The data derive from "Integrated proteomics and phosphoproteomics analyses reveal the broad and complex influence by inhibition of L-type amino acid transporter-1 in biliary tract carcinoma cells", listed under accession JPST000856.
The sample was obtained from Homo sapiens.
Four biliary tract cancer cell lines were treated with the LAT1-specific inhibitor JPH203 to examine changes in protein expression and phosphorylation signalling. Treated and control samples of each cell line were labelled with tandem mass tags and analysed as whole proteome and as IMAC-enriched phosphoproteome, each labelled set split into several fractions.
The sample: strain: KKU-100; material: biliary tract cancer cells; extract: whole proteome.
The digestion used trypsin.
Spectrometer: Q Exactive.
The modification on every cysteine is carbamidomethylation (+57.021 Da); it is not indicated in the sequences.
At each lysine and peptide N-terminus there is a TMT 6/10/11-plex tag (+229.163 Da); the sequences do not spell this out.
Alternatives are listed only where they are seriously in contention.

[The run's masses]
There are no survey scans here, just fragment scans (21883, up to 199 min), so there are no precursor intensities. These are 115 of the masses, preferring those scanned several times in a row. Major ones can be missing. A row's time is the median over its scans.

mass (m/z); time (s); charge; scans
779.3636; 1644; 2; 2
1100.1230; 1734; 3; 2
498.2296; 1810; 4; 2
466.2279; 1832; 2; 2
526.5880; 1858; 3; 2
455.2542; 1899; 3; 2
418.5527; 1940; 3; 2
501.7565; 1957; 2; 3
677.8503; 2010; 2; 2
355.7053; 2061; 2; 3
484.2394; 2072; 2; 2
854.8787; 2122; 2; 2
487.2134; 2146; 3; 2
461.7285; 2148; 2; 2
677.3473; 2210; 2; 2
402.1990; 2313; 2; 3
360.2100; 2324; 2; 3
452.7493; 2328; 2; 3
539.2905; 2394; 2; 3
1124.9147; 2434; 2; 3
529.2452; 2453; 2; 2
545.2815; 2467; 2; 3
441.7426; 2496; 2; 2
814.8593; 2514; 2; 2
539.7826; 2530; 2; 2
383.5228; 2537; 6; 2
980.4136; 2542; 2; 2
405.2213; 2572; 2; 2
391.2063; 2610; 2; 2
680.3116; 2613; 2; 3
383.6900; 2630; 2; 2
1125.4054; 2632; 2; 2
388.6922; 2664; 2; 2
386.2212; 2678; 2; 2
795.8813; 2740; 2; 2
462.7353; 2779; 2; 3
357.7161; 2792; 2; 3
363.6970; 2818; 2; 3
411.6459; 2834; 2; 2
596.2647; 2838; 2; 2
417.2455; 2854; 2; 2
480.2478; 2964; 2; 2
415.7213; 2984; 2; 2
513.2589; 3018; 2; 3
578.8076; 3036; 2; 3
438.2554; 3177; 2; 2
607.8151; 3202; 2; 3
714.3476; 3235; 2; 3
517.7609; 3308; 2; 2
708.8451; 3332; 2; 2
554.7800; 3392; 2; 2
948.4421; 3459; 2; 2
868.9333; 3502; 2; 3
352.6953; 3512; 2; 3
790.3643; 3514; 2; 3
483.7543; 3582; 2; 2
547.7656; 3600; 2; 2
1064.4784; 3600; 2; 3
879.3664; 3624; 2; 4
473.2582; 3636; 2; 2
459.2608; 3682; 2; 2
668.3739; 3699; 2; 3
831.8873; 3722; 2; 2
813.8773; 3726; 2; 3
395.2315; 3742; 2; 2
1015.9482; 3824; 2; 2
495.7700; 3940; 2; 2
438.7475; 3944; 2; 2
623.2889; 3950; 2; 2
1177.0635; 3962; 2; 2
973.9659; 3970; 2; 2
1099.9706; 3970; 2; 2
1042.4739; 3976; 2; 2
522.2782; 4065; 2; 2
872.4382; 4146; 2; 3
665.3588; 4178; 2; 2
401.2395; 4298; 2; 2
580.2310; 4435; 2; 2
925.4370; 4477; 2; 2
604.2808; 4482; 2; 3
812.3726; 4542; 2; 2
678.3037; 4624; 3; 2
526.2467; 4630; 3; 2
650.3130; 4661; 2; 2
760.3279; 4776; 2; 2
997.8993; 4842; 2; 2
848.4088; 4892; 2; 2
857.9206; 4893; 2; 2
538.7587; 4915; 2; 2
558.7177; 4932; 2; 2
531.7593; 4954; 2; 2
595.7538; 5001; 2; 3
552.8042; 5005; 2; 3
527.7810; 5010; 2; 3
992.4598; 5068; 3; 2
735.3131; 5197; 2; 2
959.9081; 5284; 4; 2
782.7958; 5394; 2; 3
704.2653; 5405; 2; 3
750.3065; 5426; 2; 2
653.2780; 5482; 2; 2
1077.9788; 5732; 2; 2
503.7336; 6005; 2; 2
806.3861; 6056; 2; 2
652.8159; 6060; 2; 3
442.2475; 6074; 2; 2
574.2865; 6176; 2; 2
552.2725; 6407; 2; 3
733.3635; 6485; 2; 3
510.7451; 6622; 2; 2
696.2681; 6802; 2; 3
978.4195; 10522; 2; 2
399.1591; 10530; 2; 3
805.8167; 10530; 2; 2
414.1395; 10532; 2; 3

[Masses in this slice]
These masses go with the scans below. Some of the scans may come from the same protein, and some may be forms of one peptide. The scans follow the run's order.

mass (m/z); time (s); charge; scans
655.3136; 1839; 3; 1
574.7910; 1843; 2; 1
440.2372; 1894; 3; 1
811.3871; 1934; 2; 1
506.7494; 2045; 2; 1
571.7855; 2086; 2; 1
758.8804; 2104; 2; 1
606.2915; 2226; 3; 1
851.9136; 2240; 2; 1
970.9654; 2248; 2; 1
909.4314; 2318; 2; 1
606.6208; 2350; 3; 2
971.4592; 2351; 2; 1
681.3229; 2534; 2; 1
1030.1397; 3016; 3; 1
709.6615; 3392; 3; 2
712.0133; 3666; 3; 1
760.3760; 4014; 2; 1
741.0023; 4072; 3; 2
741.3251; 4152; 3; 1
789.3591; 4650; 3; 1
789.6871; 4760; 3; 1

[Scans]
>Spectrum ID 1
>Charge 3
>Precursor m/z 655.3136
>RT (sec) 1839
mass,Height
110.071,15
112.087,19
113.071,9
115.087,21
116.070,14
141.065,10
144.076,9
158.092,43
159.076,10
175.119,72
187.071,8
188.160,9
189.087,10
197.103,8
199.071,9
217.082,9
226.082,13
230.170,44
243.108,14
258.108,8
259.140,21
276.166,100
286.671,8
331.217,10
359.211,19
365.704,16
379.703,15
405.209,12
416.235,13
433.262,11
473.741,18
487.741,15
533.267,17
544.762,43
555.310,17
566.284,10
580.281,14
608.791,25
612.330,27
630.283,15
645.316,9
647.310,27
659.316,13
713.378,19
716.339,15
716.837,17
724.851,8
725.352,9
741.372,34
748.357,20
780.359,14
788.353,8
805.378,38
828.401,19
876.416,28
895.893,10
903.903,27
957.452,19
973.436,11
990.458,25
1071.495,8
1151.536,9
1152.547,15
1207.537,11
Ions assigned:
y1	175.12
y2	276.17
y3	405.21
y4	533.27
y5	647.31
y6	748.36
y7	805.38
y8	876.42
y9	990.46
b1	359.21
b2	416.24
b3^2	286.67
b5^2	379.70
b7^2	487.74
b8^2	544.76
b9^2	580.28
b10^2	608.79
b11^2	659.32
b12^2	716.34
b13^2	780.36
y1-17	158.09
y2-17	259.14
y5-17	630.28
y7-17	788.35
y9-17	973.44
b3-17	555.31
b4-17	612.33
b5-17	741.37
b6-17	828.40
b7-17	957.45
b8-17	1071.50
a1	331.22
internal GT-18	141.07
internal GT	159.08
internal GE	187.07
internal ES-28	189.09
internal ES-18	199.07
internal ES	217.08
internal NQ	243.11
internal QE	258.11
Imm-R-17	112.09
cleaved tag	230.17
b12^2 iso1	716.84
Rank 1: EGRGESENAGTNQETR [high]
Protein: Serine/arginine-rich splicing factor 4 (SRSF4, Q08170)

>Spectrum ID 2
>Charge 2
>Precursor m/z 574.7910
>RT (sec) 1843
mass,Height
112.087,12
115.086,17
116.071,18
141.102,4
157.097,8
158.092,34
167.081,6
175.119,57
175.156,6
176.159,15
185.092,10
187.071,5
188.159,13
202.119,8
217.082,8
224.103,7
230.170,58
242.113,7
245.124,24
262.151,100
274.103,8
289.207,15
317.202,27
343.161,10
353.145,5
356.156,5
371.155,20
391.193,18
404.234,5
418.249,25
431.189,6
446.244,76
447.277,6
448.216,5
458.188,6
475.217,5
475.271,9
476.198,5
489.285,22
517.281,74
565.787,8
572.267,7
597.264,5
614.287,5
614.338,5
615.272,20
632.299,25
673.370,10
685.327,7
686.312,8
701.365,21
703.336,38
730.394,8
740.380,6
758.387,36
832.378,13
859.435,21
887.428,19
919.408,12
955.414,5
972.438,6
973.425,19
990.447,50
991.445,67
Ions assigned:
y1	175.12
y2	262.15
y3	391.19
y4	448.22
y6	632.30
y7	703.34
y8	832.38
b1	317.20
b2	446.24
b3	517.28
b4	614.34
b5	701.37
b6	758.39
b7	887.43
y1-17	158.09
y2-17	245.12
y4-17	431.19
y6-18	614.29
y6-17	615.27
y7-18	685.33
y7-17	686.31
b6-18	740.38
a1	289.21
a2	418.25
a3	489.29
a5	673.37
a6	730.39
a7	859.44
p-18^2	565.79
internal PS-28	157.10
internal PS-18	167.08
internal PS	185.09
internal GE	187.07
internal ES	217.08
internal PSG-18	224.10
internal PSG	242.11
internal SGE	274.10
internal PSGE	371.16
internal PSGES	458.19
Imm-R-17	112.09
cleaved tag	230.17
Rank 1: SEAPSGESR [high]
Protein: Eukaryotic translation initiation factor 3 subunit C (EIF3C, Q99613) (or a close relative)

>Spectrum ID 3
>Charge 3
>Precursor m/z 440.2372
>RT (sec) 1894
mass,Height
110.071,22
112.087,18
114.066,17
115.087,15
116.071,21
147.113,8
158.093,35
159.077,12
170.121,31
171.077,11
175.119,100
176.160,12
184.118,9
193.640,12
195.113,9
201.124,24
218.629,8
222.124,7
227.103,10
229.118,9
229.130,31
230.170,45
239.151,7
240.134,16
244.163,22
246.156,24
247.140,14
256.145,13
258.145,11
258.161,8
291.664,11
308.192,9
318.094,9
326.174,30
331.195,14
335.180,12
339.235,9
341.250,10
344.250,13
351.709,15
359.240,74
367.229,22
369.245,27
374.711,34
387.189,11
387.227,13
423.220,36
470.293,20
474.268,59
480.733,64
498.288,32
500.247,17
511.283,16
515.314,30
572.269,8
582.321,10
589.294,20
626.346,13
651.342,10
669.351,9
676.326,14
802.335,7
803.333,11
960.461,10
Ions assigned:
y1	175.12
y2	246.16
y3	359.24
y4	474.27
y5	589.29
y6	676.33
b1^2	193.64
b2	515.31
b2^2	258.16
b5^2	423.22
b6	960.46
b6^2	480.73
y1-17	158.09
y2-17	229.13
y5-17	572.27
b2-17	498.29
b3-17	626.35
internal DI-28	201.12
internal DI	229.12
internal SN[+0.9840]D	318.09
Imm-R-17	112.09
cleaved tag	230.17
Rank 1: REQSN[+0.9840]DIAR [high]
Protein: Chromobox protein homolog 5 (CBX5, P45973)

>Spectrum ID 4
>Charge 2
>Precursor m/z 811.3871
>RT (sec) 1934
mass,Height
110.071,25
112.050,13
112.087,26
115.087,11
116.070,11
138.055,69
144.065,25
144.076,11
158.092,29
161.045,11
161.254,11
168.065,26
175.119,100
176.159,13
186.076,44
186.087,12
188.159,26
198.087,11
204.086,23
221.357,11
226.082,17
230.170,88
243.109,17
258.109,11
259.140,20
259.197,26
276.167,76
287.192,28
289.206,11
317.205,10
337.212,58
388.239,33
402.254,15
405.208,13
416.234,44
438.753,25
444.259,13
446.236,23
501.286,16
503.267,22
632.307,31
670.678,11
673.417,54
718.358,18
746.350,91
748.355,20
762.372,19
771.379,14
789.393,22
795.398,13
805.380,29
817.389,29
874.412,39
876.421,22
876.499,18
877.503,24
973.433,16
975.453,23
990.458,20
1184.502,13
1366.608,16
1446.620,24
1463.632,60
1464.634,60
Relative to scan 1, this peptide measures about 342.16 Da lighter. Recurring here: scan 1's y1, y2, y3, y6, y7, y8 and y9.
Ions assigned:
y1	175.12
y2	276.17
y3	405.21
y6	748.36
y7	805.38
y8	876.42
y9	990.46
b1	287.19
b2	416.23
b3	503.27
b4	632.31
b5	746.35
b6	817.39
b7	874.41
b8	975.45
y1-17	158.09
y2-17	259.14
y9-17	973.43
a1	259.20
a2	388.24
a5	718.36
a6	789.39
internal NA	186.09
internal NQ	243.11
internal QE	258.11
Imm-R-17	112.09
cleaved tag	230.17
Rank 1: GESENAGTNQETR [high]
Protein: Serine/arginine-rich splicing factor 4 (SRSF4, Q08170)

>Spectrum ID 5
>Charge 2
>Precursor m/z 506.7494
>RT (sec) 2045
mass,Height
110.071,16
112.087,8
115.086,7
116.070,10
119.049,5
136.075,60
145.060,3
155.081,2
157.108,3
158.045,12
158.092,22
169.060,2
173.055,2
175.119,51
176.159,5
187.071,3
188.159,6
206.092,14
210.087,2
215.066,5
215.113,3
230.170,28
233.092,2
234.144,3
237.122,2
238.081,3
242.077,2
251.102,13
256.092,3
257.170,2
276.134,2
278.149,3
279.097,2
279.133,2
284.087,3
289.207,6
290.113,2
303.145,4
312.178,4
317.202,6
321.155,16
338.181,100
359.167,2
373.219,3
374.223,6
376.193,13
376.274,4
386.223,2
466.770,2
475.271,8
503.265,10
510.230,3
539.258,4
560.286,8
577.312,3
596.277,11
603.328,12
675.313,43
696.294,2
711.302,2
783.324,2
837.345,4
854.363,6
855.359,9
Ions assigned:
y1	175.12
y2	338.18
y4	510.23
y6	696.29
b1	317.20
b2	374.22
b3	503.27
b4	560.29
b5	675.31
y1-18	157.11
y1-17	158.09
y2-17	321.16
a1	289.21
a3	475.27
internal GD-28	145.06
internal GE-18	169.06
internal GD	173.06
internal GE	187.07
internal DY-28	251.10
internal DY	279.10
Imm-R-17	112.09
Imm-Y	136.08
cleaved tag	230.17
Rank 1: SGEGDYR [high]
Protein: Prolyl 4-hydroxylase subunit alpha-2 (P4HA2, O15460)

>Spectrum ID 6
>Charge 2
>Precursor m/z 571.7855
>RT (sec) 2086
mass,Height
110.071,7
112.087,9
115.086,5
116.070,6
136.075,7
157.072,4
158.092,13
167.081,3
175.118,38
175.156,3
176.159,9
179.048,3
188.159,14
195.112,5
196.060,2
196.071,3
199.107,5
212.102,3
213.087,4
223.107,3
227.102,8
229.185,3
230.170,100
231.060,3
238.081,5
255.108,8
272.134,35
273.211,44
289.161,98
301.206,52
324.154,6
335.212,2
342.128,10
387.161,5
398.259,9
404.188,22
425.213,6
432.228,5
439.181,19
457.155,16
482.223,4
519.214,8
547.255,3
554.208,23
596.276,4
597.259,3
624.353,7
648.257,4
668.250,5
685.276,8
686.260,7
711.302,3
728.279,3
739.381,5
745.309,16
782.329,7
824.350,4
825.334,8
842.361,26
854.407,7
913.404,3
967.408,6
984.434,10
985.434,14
Ions assigned:
y1	175.12
y2	289.16
y3	404.19
y4	519.21
y5	648.26
y6	745.31
y7	842.36
b1	301.21
b2	398.26
b4	624.35
b5	739.38
b6	854.41
y1-17	158.09
y2-17	272.13
y3-17	387.16
y6-17	728.28
y7-18	824.35
y7-17	825.33
a1	273.21
internal PP	195.11
internal PE-28	199.11
internal PE	227.10
internal DD	231.06
internal PPE	324.15
internal PED	342.13
internal PPED	439.18
internal PEDD	457.16
internal PPEDD	554.21
internal PPEDDN	668.25
Imm-R-17	112.09
cleaved tag	230.17
Rank 1: APPEDDNR [high]
Protein: CCR4-NOT transcription complex subunit 1 (CNOT1, A5YKK6)

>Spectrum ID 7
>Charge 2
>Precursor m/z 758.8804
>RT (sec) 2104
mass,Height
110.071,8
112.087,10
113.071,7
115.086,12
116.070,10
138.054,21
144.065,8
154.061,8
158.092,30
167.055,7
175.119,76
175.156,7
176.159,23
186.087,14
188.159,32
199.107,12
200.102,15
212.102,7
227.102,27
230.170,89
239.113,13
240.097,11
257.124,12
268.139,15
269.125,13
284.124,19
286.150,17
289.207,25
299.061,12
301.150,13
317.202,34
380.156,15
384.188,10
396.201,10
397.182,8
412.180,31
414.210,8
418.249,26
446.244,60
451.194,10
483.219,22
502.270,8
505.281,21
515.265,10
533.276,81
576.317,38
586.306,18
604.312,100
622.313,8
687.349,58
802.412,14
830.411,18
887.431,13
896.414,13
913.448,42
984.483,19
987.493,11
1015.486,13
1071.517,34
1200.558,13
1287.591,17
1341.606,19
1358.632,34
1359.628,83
Ions assigned:
y1	175.12
y4	502.27
y6	687.35
y8	913.45
y9	984.48
y10	1071.52
y11	1200.56
b1	317.20
b2	446.24
b3	533.28
b4	604.31
b6	830.41
b7	887.43
b8	1015.49
y1-17	158.09
y2-17	286.15
y3-17	414.21
y8-17	896.41
b3-18	515.27
b4-18	586.31
a1	289.21
a2	418.25
a3	505.28
a4	576.32
a6	802.41
a8	987.49
internal GQ	186.09
internal PE-28	199.11
internal QA	200.10
internal PE	227.10
internal QQ	257.12
internal PEG	284.12
internal PEGQ	412.18
internal PEGQA	483.22
Imm-R-17	112.09
cleaved tag	230.17
Rank 1: SESAPEGQAQQR [high]
Protein: Y-box-binding protein 1 (YBX1, P67809)

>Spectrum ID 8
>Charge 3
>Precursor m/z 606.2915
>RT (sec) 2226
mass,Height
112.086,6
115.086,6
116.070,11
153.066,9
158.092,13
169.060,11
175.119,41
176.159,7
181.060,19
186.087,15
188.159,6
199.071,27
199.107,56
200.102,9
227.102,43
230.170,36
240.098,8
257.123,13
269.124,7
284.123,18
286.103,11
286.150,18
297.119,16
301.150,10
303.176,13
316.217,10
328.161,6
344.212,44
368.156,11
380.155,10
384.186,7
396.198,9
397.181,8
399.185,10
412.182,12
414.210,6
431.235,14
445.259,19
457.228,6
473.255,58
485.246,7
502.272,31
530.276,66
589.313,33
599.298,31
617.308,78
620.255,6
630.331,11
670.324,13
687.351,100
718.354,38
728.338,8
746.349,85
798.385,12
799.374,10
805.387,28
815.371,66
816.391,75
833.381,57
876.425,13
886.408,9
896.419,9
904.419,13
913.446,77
Compared with scan 7, the neutral mass is about 300.11 Da heavier. Shared peaks include scan 7's y1, y4, y6 and y8. Shifted by that mass: that scan's b1 to 617.31 (b4 here), b2 to 746.35 (b5 here), b3 to 833.38 (b6 here), b4 to 904.42 (b7 here).
Ions assigned:
y1	175.12
y2	303.18
y3	431.24
y4	502.27
y5	630.33
y6	687.35
y7	816.39
y8	913.45
y8^2	457.23
b1	344.21
b2	473.26
b3	530.28
b4	617.31
b5	746.35
b6	833.38
b7	904.42
y1-17	158.09
y2-17	286.15
y3-17	414.21
y4-17	485.25
y6-17	670.32
y7-18	798.39
y7-17	799.37
y8-17	896.42
b4-18	599.30
b5-18	728.34
b6-18	815.37
b7-18	886.41
a1	316.22
a2	445.26
a4	589.31
a5	718.35
a6	805.39
a7	876.43
internal GQ	186.09
internal PE-28	199.11
internal QA	200.10
internal PE	227.10
internal QQ	257.12
internal PEG	284.12
internal QAQ	328.16
internal PEGQ	412.18
Imm-R-17	112.09
cleaved tag	230.17
Rank 1: NEGSESAPEGQAQQR [high]
Protein: Y-box-binding protein 1 (YBX1, P67809)

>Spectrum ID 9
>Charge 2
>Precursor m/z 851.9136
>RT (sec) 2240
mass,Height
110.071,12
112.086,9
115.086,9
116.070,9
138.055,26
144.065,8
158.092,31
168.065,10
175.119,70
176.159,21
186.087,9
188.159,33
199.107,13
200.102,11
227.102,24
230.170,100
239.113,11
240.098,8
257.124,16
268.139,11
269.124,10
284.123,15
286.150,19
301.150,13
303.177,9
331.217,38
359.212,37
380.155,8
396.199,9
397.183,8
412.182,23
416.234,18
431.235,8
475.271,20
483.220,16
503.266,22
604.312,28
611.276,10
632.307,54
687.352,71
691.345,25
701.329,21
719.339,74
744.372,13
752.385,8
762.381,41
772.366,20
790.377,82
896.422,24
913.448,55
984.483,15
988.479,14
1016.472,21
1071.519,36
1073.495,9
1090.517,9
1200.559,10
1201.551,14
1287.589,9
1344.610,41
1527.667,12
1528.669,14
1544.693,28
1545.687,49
Relative to scan 8, the neutral mass is about 114.04 Da lighter. The peaks in common include that scan's y1, y2, y3, y6 and y8. Moved by the same mass: that scan's b2 to 359.21 (b1 here), b3 to 416.23 (b2 here), b4 to 503.27 (b3 here), b5 to 632.31 (b4 here), b6 to 719.34 (b5 here).
Ions assigned:
y1	175.12
y2	303.18
y3	431.24
y6	687.35
y8	913.45
y9	984.48
y10	1071.52
y11	1200.56
y12	1287.59
y13	1344.61
b1	359.21
b2	416.23
b3	503.27
b4	632.31
b5	719.34
b6	790.38
b8	1016.47
b9	1073.50
b10	1201.55
y1-17	158.09
y2-17	286.15
y8-17	896.42
b5-18	701.33
b6-18	772.37
a1	331.22
a3	475.27
a4	604.31
a5	691.35
a6	762.38
a8	988.48
internal GQ	186.09
internal PE-28	199.11
internal QA	200.10
internal PE	227.10
internal QQ	257.12
internal PEG	284.12
internal PEGQ	412.18
internal PEGQA	483.22
internal PEGQAQ	611.28
Imm-R-17	112.09
cleaved tag	230.17
Rank 1: EGSESAPEGQAQQR [high]
Protein: Y-box-binding protein 1 (YBX1, P67809)

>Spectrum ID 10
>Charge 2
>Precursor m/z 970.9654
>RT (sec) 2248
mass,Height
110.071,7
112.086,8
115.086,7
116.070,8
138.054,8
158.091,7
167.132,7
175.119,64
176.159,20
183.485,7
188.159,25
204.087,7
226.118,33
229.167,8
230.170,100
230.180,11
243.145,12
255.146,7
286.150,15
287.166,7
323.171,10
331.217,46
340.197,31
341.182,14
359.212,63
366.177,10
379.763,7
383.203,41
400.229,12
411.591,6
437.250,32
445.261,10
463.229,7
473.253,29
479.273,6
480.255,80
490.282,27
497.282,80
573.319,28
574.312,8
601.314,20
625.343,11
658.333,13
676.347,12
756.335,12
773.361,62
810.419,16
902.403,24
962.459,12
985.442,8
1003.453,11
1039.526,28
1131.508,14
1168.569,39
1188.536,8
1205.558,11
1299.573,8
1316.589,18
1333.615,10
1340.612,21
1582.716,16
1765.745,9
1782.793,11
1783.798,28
Ions assigned:
y1	175.12
y3	400.23
y4	497.28
y5	625.34
y7	810.42
y9	1039.53
y10	1168.57
y12	1340.61
y14	1582.72
b1	359.21
b2	473.25
b3	601.31
b4	658.33
b5	773.36
b6	902.40
b7	1003.45
b8	1131.51
b9	1188.54
b10	1316.59
y1-17	158.09
y2-17	286.15
y3-17	383.20
y4-18	479.27
y4-17	480.26
b5-17	756.34
b7-18	985.44
b10-17	1299.57
a1	331.22
a2	445.26
a3	573.32
p-17^2	962.46
internal QP	226.12
internal QPP	323.17
Imm-R-17	112.09
cleaved tag	230.17
Rank 1: ENQGDETQGQQPPQR [high]
Protein: Y-box-binding protein 1 (YBX1, P67809)

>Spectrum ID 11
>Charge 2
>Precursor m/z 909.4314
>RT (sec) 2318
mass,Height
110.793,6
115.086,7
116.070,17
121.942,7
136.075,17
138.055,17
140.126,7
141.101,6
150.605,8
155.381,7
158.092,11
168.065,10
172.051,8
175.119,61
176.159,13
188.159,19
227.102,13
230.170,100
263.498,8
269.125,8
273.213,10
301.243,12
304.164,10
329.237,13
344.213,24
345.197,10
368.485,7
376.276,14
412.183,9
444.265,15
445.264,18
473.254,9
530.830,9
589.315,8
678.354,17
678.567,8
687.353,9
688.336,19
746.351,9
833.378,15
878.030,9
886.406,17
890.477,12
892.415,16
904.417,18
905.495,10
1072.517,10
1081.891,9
Relative to scan 8, this peptide measures about 1.00 Da heavier. Recurring here: that scan's b1, b2, b5, b6, b7 and y1. Shifted by that mass: scan 8's y2 to 304.16, y6 to 688.34.
Ions assigned:
y1	175.12
y2	304.16
y6	688.34
b1	344.21
b2	473.25
b5	746.35
b6	833.38
b7	904.42
y1-17	158.09
b7-18	886.41
a2	445.26
internal PEGQ	412.18
cleaved tag	230.17
Rank 1: NEGSESAPEGQAQQ[+0.9840]R [medium] or NEGSESAPEGQAQ[+0.9840]QR [very low] or NEGSESAPEGQAQQR as its M+1 isotope [very low]
Protein: Y-box-binding protein 1 (YBX1, P67809)

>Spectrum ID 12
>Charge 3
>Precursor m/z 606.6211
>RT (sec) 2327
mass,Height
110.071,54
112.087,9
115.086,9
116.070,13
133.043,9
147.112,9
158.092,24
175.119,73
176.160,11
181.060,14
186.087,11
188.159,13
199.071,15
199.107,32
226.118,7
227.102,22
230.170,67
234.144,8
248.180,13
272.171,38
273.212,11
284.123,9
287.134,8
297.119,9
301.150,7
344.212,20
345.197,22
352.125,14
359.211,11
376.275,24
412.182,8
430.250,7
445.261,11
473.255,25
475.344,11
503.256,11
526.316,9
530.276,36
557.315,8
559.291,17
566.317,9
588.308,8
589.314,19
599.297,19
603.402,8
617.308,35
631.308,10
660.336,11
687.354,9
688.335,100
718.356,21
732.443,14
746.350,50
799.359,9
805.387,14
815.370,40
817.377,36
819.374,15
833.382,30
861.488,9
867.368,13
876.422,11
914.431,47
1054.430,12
Against scan 8, this peptide measures about 0.99 Da heavier. The peaks in common include scan 8's b1, b2, b3, b4, b5, b6 and y1. Moved by the same mass: scan 8's y4 to 503.26, y5 to 631.31, y6 to 688.34, y7 to 817.38, y8 to 914.43.
Ions assigned:
y1	175.12
y4	503.26
y5	631.31
y6	688.34
y7	817.38
y8	914.43
b1	344.21
b2	473.26
b3	530.28
b4	617.31
b5	746.35
b6	833.38
y1-17	158.09
y2-17	287.13
b4-18	599.30
b6-18	815.37
a2	445.26
a4	589.31
a5	718.36
a6	805.39
internal GQ	186.09
internal PE-28	199.11
internal PE	227.10
internal PEG	284.12
internal PEGQ	412.18
Imm-R-17	112.09
cleaved tag	230.17
Rank 1: NEGSESAPEGQAQQ[+0.9840]R [fairly high] or NEGSESAPEGQAQ[+0.9840]QR [very low]
The peaks do not settle the modification site.
Protein: Y-box-binding protein 1 (YBX1, P67809)

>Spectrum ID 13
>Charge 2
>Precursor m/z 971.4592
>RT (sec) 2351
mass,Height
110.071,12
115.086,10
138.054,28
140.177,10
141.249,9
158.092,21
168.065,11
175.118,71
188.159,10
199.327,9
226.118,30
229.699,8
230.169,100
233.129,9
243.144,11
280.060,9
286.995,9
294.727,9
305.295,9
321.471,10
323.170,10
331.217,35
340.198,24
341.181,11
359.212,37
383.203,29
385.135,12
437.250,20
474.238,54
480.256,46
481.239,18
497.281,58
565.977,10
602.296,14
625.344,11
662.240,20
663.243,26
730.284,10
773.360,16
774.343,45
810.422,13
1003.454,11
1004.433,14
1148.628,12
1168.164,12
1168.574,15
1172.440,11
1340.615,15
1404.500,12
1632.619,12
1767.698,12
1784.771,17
Relative to scan 10, this peptide measures about 0.99 Da heavier. Recurring here: that scan's b1, y1, y4, y5, y7, y10 and y12. Shifted by that mass: scan 10's b2 to 474.24, b3 to 602.30, b5 to 774.34, b7 to 1004.43.
Ions assigned:
y1	175.12
y4	497.28
y5	625.34
y7	810.42
y10	1168.57
y12	1340.62
b1	359.21
b2	474.24
b3	602.30
b5	774.34
b7	1004.43
y1-17	158.09
y3-17	383.20
y4-17	480.26
a1	331.22
internal QP	226.12
internal QPP	323.17
cleaved tag	230.17
Rank 1: EN[+0.9840]QGDETQGQQPPQR [high]
Protein: Y-box-binding protein 1 (YBX1, P67809)

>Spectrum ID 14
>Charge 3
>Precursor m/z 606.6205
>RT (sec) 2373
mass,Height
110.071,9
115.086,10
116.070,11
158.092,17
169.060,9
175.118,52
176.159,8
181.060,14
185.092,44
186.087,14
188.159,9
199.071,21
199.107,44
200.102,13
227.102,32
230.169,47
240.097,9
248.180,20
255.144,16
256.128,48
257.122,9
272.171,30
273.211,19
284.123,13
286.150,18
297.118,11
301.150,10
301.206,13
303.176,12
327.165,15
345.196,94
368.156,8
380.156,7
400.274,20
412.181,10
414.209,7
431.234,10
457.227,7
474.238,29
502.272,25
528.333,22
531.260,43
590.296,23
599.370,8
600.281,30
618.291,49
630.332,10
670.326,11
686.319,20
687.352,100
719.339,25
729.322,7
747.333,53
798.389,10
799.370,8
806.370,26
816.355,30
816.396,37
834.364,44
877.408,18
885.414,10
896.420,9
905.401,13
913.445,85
Compared with scan 8, the neutral mass is about 0.99 Da heavier. Shared peaks include that scan's y2, y3, y4, y5, y6, y7, y8 and y8^2. Shifted by that mass: scan 8's b1 to 345.20, b2 to 474.24, b3 to 531.26, b4 to 618.29, b5 to 747.33.
Ions assigned:
y1	175.12
y2	303.18
y3	431.23
y4	502.27
y5	630.33
y6	687.35
y7	816.40
y8	913.45
y8^2	457.23
b1	345.20
b2	474.24
b3	531.26
b4	618.29
b5	747.33
b6	834.36
b7	905.40
y1-17	158.09
y2-17	286.15
y3-17	414.21
y6-17	670.33
y7-18	798.39
y7-17	799.37
y8-17	896.42
b4-18	600.28
b5-18	729.32
b6-18	816.36
a4	590.30
a5	719.34
a6	806.37
a7	877.41
internal GQ	186.09
internal PE-28	199.11
internal QA	200.10
internal PE	227.10
internal SAP	256.13
internal QQ	257.12
internal PEG	284.12
internal PEGQ	412.18
cleaved tag	230.17
Rank 1: N[+0.9840]EGSESAPEGQAQQR [high]
Protein: Y-box-binding protein 1 (YBX1, P67809)

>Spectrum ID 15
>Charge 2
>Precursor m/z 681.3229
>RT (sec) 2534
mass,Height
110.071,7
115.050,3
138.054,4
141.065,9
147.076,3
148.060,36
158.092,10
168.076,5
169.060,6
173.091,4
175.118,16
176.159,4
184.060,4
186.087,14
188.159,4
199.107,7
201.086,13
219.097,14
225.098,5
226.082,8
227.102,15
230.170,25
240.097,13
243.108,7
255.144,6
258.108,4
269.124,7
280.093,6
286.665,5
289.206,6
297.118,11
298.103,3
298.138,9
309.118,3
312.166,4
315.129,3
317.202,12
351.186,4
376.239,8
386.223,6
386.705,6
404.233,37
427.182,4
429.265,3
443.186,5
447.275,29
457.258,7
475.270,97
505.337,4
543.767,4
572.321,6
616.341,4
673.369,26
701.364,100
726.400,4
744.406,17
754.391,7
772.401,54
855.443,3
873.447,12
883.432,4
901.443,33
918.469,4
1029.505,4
Ions assigned:
y1	148.06
y2	219.10
b1	317.20
b2	404.23
b3	475.27
b4	572.32
b5	701.36
b6	772.40
b7	901.44
b8	1029.51
y2-18	201.09
y3-18	258.11
y4-18	315.13
y5-18	443.19
b2-18	386.22
b3-18	457.26
b6-18	754.39
b7-18	883.43
a1	289.21
a2	376.24
a3	447.28
a5	673.37
a6	744.41
a7	873.45
internal GG	115.05
internal QG-28	158.09
internal QG	186.09
internal PE-28	199.11
internal PE	227.10
internal QGG	243.11
internal APE	298.14
internal PEAE	427.18
cleaved tag	230.17
Rank 1: SSAPEAEQGGAE [high]
Protein: Y-box-binding protein 1 (YBX1, P67809)

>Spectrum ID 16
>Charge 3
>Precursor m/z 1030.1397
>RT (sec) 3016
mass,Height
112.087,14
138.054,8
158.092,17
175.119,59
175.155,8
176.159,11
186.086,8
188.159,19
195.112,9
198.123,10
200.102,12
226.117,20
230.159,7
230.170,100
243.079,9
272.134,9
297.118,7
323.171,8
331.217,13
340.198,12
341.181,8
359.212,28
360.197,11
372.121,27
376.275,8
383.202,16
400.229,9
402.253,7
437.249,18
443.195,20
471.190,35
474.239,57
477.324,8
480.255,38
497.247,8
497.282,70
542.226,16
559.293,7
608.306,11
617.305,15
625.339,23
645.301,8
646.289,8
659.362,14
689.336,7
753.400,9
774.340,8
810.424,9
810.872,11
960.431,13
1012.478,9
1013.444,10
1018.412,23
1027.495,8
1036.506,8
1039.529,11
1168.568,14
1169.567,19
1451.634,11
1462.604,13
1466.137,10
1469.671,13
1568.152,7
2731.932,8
Ions assigned:
y1	175.12
y3	400.23
y4	497.28
y5	625.34
y6	753.40
y7	810.42
y9	1039.53
y10	1168.57
b1	359.21
b2	474.24
b4	645.30
b5	774.34
b7	1018.41
b13^2	960.43
y1-17	158.09
y3-17	383.20
y4-17	480.26
y5-17	608.31
y13-17	1451.63
a1	331.22
a4	617.31
internal QG	186.09
internal PP	195.11
internal QP-28	198.12
internal QP	226.12
internal QPP	323.17
Imm-R-17	112.09
cleaved tag	230.17
y10 iso1	1169.57
Rank 1: EDGNEEDKEN[+0.9840]QGDETQGQQPPQR as its M+1 isotope [low] or EDGNEEDKENQ[+0.9840]GDETQGQQPPQR as its M+1 isotope [very low] or EDGNEEDKEN[+0.9840]Q[+0.9840]GDETQGQQPPQR [very low]
The extra dalton could be deamidation or an isotope peak.
Protein: Y-box-binding protein 1 (YBX1, P67809)

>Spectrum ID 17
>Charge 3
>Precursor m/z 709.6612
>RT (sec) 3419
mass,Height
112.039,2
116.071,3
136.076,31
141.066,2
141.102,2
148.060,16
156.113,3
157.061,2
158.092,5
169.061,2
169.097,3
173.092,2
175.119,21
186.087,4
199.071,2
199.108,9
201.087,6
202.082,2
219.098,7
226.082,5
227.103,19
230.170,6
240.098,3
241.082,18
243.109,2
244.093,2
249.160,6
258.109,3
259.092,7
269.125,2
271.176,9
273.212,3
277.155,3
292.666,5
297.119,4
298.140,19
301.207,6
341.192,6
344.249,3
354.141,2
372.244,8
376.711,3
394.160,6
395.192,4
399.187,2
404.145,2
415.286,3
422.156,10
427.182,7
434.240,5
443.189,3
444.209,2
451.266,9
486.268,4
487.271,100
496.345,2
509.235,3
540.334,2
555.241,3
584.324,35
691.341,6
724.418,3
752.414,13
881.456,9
Ions assigned:
y1	148.06
y2	219.10
b1	301.21
b2	372.24
b3	487.27
b4	584.32
b6	752.41
b7	881.46
y2-18	201.09
y3-18	258.11
y5-18	443.19
a1	273.21
a2	344.25
a6	724.42
internal PA-28	141.10
internal QG-28	158.09
internal PA	169.10
internal QG	186.09
internal PE-28	199.11
internal NS	202.08
internal EN-18	226.08
internal PE	227.10
internal QGG	243.11
internal EN	244.09
internal PAE	298.14
internal PPAE	395.19
internal PEAE	427.18
internal PPAEN	509.24
internal PEAEQ	555.24
cleaved tag	230.17
Rank 1: AADPPAENSSAPEAEQGGAE [fairly high]
Protein: Y-box-binding protein 1 (YBX1, P67809)

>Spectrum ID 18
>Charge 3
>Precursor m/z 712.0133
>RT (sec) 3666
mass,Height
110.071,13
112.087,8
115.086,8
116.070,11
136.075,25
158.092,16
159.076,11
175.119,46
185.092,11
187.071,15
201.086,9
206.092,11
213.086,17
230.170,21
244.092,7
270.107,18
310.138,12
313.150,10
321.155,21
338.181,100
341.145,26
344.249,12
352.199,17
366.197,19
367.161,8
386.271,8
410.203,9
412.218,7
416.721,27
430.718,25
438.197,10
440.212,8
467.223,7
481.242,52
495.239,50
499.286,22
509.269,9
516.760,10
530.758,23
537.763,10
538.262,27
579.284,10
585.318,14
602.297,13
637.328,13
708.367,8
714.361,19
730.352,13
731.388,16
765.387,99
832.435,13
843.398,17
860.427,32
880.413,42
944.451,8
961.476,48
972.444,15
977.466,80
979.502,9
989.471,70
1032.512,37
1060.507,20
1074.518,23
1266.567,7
Ions assigned:
y1	175.12
y2	338.18
y3	467.22
y4	538.26
y5	637.33
y6	708.37
y7	765.39
y8	880.41
y9	977.47
y10	1074.52
y10^2	537.76
b1	386.27
b4	731.39
b4^2	366.20
b5	860.43
b5^2	430.72
b6	989.47
b6^2	495.24
b7	1060.51
b7^2	530.76
b8^2	579.28
y1-17	158.09
y2-17	321.16
b3-17	585.32
b4-17	714.36
b5-17	843.40
b6-17	972.44
a5	832.44
a6	961.48
a7	1032.51
internal PD-28	185.09
internal EA	201.09
internal PD	213.09
internal DGA	244.09
internal PDG	270.11
internal PPD	310.14
internal PDGA	341.15
internal PPDG	367.16
internal PPDGA	438.20
internal PDGAV	440.21
Imm-R-17	112.09
Imm-Y	136.08
cleaved tag	230.17
Rank 1: RSEEEEAPPDGAVAEYR [high]
Protein: Spliceosome-associated protein CWC27 homolog (CWC27, Q6UX04)

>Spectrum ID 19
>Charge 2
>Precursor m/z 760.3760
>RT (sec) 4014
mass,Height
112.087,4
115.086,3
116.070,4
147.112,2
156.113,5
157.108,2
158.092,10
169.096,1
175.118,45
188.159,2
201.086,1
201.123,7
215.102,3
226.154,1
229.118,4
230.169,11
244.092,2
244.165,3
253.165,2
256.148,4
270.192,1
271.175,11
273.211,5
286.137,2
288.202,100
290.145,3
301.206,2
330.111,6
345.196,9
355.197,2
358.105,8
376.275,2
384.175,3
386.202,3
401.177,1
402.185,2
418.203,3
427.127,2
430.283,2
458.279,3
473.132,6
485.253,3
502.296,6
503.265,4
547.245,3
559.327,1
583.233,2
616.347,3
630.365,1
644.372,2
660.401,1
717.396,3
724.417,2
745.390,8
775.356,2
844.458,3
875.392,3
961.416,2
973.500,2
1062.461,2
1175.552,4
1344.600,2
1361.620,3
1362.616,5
Ions assigned:
y1	175.12
y3	418.20
y4	547.25
y6	775.36
y8	961.42
y9	1062.46
y10	1175.55
b1	345.20
b2	458.28
b3	559.33
b4	616.35
b5	745.39
b6	844.46
b7	973.50
y1-18	157.11
y1-17	158.09
y3-17	401.18
a2	430.28
a5	717.40
internal GEV	286.14
Imm-R-17	112.09
cleaved tag	230.17
Rank 1: DLTGEVEENER [high]
Protein: Synergin gamma (SYNRG, Q9UMZ2)

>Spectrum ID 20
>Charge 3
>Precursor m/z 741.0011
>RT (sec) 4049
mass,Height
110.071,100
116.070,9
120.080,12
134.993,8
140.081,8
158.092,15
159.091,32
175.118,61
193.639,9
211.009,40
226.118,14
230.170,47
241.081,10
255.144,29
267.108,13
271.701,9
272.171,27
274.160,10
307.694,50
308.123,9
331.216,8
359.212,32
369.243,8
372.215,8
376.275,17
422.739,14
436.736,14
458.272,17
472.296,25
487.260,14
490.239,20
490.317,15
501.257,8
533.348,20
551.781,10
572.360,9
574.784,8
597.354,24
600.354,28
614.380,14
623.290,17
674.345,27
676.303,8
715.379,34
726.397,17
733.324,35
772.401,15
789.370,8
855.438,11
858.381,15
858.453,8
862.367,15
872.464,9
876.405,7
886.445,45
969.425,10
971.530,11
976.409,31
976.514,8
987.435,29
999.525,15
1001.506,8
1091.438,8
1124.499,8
Ions assigned:
y1	175.12
y3	490.24
y5	676.30
y6	733.32
y7	862.37
y8	976.41
y9	1091.44
b1^2	193.64
b3	614.38
b3^2	307.69
b4^2	372.22
b5	872.46
b5^2	436.74
b6	1001.51
b6^2	501.26
b8^2	623.29
y1-17	158.09
b3-17	597.35
b4-17	726.40
b5-17	855.44
Imm-W	159.09
cleaved tag	230.17
Rank 1: RLDEEEEDNEGGEWER [high]
Protein: Eukaryotic translation initiation factor 3 subunit C (EIF3C, Q99613)

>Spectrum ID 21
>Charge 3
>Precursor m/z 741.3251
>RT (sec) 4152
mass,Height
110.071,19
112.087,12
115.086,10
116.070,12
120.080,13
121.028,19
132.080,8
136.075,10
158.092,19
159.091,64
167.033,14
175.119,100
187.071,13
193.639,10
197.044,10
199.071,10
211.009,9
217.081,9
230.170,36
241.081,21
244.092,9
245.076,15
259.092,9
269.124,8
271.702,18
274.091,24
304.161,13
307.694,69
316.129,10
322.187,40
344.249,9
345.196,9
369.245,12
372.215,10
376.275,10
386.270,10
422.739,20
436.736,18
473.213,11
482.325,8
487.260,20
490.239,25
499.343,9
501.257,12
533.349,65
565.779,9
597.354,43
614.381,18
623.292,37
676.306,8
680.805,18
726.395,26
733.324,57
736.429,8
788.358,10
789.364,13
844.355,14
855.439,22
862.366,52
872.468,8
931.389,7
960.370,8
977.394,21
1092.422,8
Relative to scan 20, the neutral mass is about 0.97 Da heavier. Recurring here: scan 20's b5^2, b6^2, b8^2, y1, y3, y5, y6 and y7. Shifted by that mass: that scan's y8 to 977.39, y9 to 1092.42.
Ions assigned:
y1	175.12
y2	304.16
y3	490.24
y5	676.31
y6	733.32
y7	862.37
y8	977.39
y9	1092.42
b1	386.27
b1^2	193.64
b3	614.38
b3^2	307.69
b4^2	372.22
b5	872.47
b5^2	436.74
b6^2	501.26
b7^2	565.78
b8^2	623.29
b9^2	680.81
y1-17	158.09
y3-17	473.21
y7-18	844.36
y8-17	960.37
b2-17	482.33
b3-17	597.35
b4-17	726.40
b5-17	855.44
internal EG	187.07
internal DE-28	217.08
internal EE-18	241.08
internal EGG	244.09
internal DE	245.08
internal EE	259.09
internal EW	316.13
Imm-R-17	112.09
Imm-W	159.09
cleaved tag	230.17
Rank 1: RLDEEEEDN[+0.9840]EGGEWER [high]
Protein: Eukaryotic translation initiation factor 3 subunit C (EIF3C, Q99613)

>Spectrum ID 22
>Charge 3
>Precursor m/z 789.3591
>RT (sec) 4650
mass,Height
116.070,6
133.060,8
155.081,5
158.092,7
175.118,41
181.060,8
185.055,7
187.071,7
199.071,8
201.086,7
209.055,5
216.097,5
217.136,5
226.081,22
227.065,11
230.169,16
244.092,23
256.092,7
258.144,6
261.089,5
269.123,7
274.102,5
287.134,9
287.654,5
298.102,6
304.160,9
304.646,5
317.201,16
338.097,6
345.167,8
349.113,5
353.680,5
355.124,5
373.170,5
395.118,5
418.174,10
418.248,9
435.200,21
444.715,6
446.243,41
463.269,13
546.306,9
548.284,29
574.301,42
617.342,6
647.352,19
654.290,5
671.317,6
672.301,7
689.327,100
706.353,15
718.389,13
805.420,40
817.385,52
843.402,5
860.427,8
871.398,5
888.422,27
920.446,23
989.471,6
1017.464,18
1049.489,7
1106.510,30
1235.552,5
Ions assigned:
y1	175.12
y2	304.16
y3	435.20
y4	548.28
y5	647.35
y6	718.39
y7	805.42
y8	920.45
y9	1049.49
y10	1106.51
y11	1235.55
b1	317.20
b2	446.24
b3	574.30
b4	689.33
b5	817.39
b6	888.42
b7	1017.46
y1-17	158.09
y2-17	287.13
y3-17	418.17
b4-18	671.32
b4-17	672.30
b6-17	871.40
a2	418.25
a3	546.31
a6	860.43
a7	989.47
internal EG	187.07
internal AE	201.09
internal QD-28	216.10
internal QD	244.09
internal DSA-18	256.09
internal SAV	258.14
internal ME	261.09
internal DSA	274.10
internal DSAV	373.17
cleaved tag	230.17
Rank 1: SEQDQAENEGEDSAVLMER [high]
Protein: Eukaryotic translation initiation factor 3 subunit C (EIF3C, Q99613) (or a close relative)

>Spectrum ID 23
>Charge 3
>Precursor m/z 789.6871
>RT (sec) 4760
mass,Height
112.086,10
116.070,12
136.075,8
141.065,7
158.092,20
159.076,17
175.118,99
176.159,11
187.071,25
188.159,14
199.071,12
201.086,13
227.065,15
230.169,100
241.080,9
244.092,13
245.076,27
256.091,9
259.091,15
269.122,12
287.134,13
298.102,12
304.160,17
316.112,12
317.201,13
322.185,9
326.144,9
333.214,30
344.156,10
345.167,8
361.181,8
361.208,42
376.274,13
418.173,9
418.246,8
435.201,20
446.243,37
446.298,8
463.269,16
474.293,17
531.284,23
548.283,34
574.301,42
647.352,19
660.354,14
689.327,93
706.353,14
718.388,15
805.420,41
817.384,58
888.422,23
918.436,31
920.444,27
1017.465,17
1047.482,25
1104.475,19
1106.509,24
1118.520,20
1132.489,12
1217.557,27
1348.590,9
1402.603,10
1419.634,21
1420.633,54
Relative to scan 22, this peptide measures about 0.98 Da heavier. Shared peaks include scan 22's y2, y3, y4, y5, y6, y7, y8 and y10.
Ions assigned:
y1	175.12
y2	304.16
y3	435.20
y4	548.28
y5	647.35
y6	718.39
y7	805.42
y8	920.44
y10	1106.51
b1	317.20
b2	446.24
b3	574.30
b4	689.33
b5	817.38
b6	888.42
b7	1017.47
b8	1132.49
y1-17	158.09
y2-17	287.13
y3-17	418.17
a2	418.25
internal SA-18	141.07
internal SA	159.08
internal EG	187.07
internal AE	201.09
internal EN[+0.9840]-18	227.07
internal QD	244.09
internal EN[+0.9840]	245.08
internal AEN[+0.9840]-18	298.10
internal AEN[+0.9840]	316.11
Imm-R-17	112.09
cleaved tag	230.17
Rank 1: SEQDQAEN[+0.9840]EGEDSAVLMER [high]
Protein: Eukaryotic translation initiation factor 3 subunit C (EIF3C, Q99613) (or a close relative)

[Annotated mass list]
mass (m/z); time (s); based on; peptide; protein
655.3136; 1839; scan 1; EGRGESENAGTNQETR; SRSF4
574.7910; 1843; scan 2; SEAPSGESR; EIF3C (or a close relative)
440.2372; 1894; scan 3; REQSN[+0.9840]DIAR; CBX5
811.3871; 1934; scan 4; GESENAGTNQETR; SRSF4
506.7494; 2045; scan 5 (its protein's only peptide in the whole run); SGEGDYR; P4HA2 (rests on one peptide)
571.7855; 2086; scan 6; APPEDDNR; CNOT1
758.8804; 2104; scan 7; SESAPEGQAQQR; YBX1
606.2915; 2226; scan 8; NEGSESAPEGQAQQR; YBX1
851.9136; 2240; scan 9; EGSESAPEGQAQQR; YBX1
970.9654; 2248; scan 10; ENQGDETQGQQPPQR; YBX1
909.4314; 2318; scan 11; NEGSESAPEGQAQQ[+0.9840]R (modification uncertain); YBX1
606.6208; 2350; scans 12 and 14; N[+0.9840]EGSESAPEGQAQQR; YBX1
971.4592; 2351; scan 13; EN[+0.9840]QGDETQGQQPPQR; YBX1
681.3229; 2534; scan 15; SSAPEAEQGGAE; YBX1
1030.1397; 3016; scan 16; EDGNEEDKEN[+0.9840]QGDETQGQQPPQR as its M+1 isotope (uncertain); YBX1
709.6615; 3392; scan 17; AADPPAENSSAPEAEQGGAE; YBX1
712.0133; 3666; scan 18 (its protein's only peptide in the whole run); RSEEEEAPPDGAVAEYR; CWC27 (rests on one peptide)
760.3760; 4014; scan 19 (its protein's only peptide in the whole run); DLTGEVEENER; SYNRG (rests on one peptide)
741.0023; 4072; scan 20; RLDEEEEDNEGGEWER; EIF3C
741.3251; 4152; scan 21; RLDEEEEDN[+0.9840]EGGEWER; EIF3C
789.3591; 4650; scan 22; SEQDQAENEGEDSAVLMER; EIF3C (or a close relative)
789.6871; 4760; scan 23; SEQDQAEN[+0.9840]EGEDSAVLMER; EIF3C (or a close relative)

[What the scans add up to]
- Scans 1 and 4: 2 peptides of Serine/arginine-rich splicing factor 4 (SRSF4, Q08170). These scans cover residues 426-441 of its 494 residues.
- Scans 2, 20, 21, 22 and 23: 3 peptides of Eukaryotic translation initiation factor 3 subunit C (EIF3C, Q99613). These scans cover residues 201-209, 288-303 and 532-550 of its 913 residues. 2 of the peptides could also come from a close relative.
- Scans 7, 8, 9, 10, 11, 12, 13, 14, 15, 16 and 17: 7 peptides of Y-box-binding protein 1 (YBX1, P67809). These scans cover residues 171-185, 257-279 and 305-324 of its 324 residues.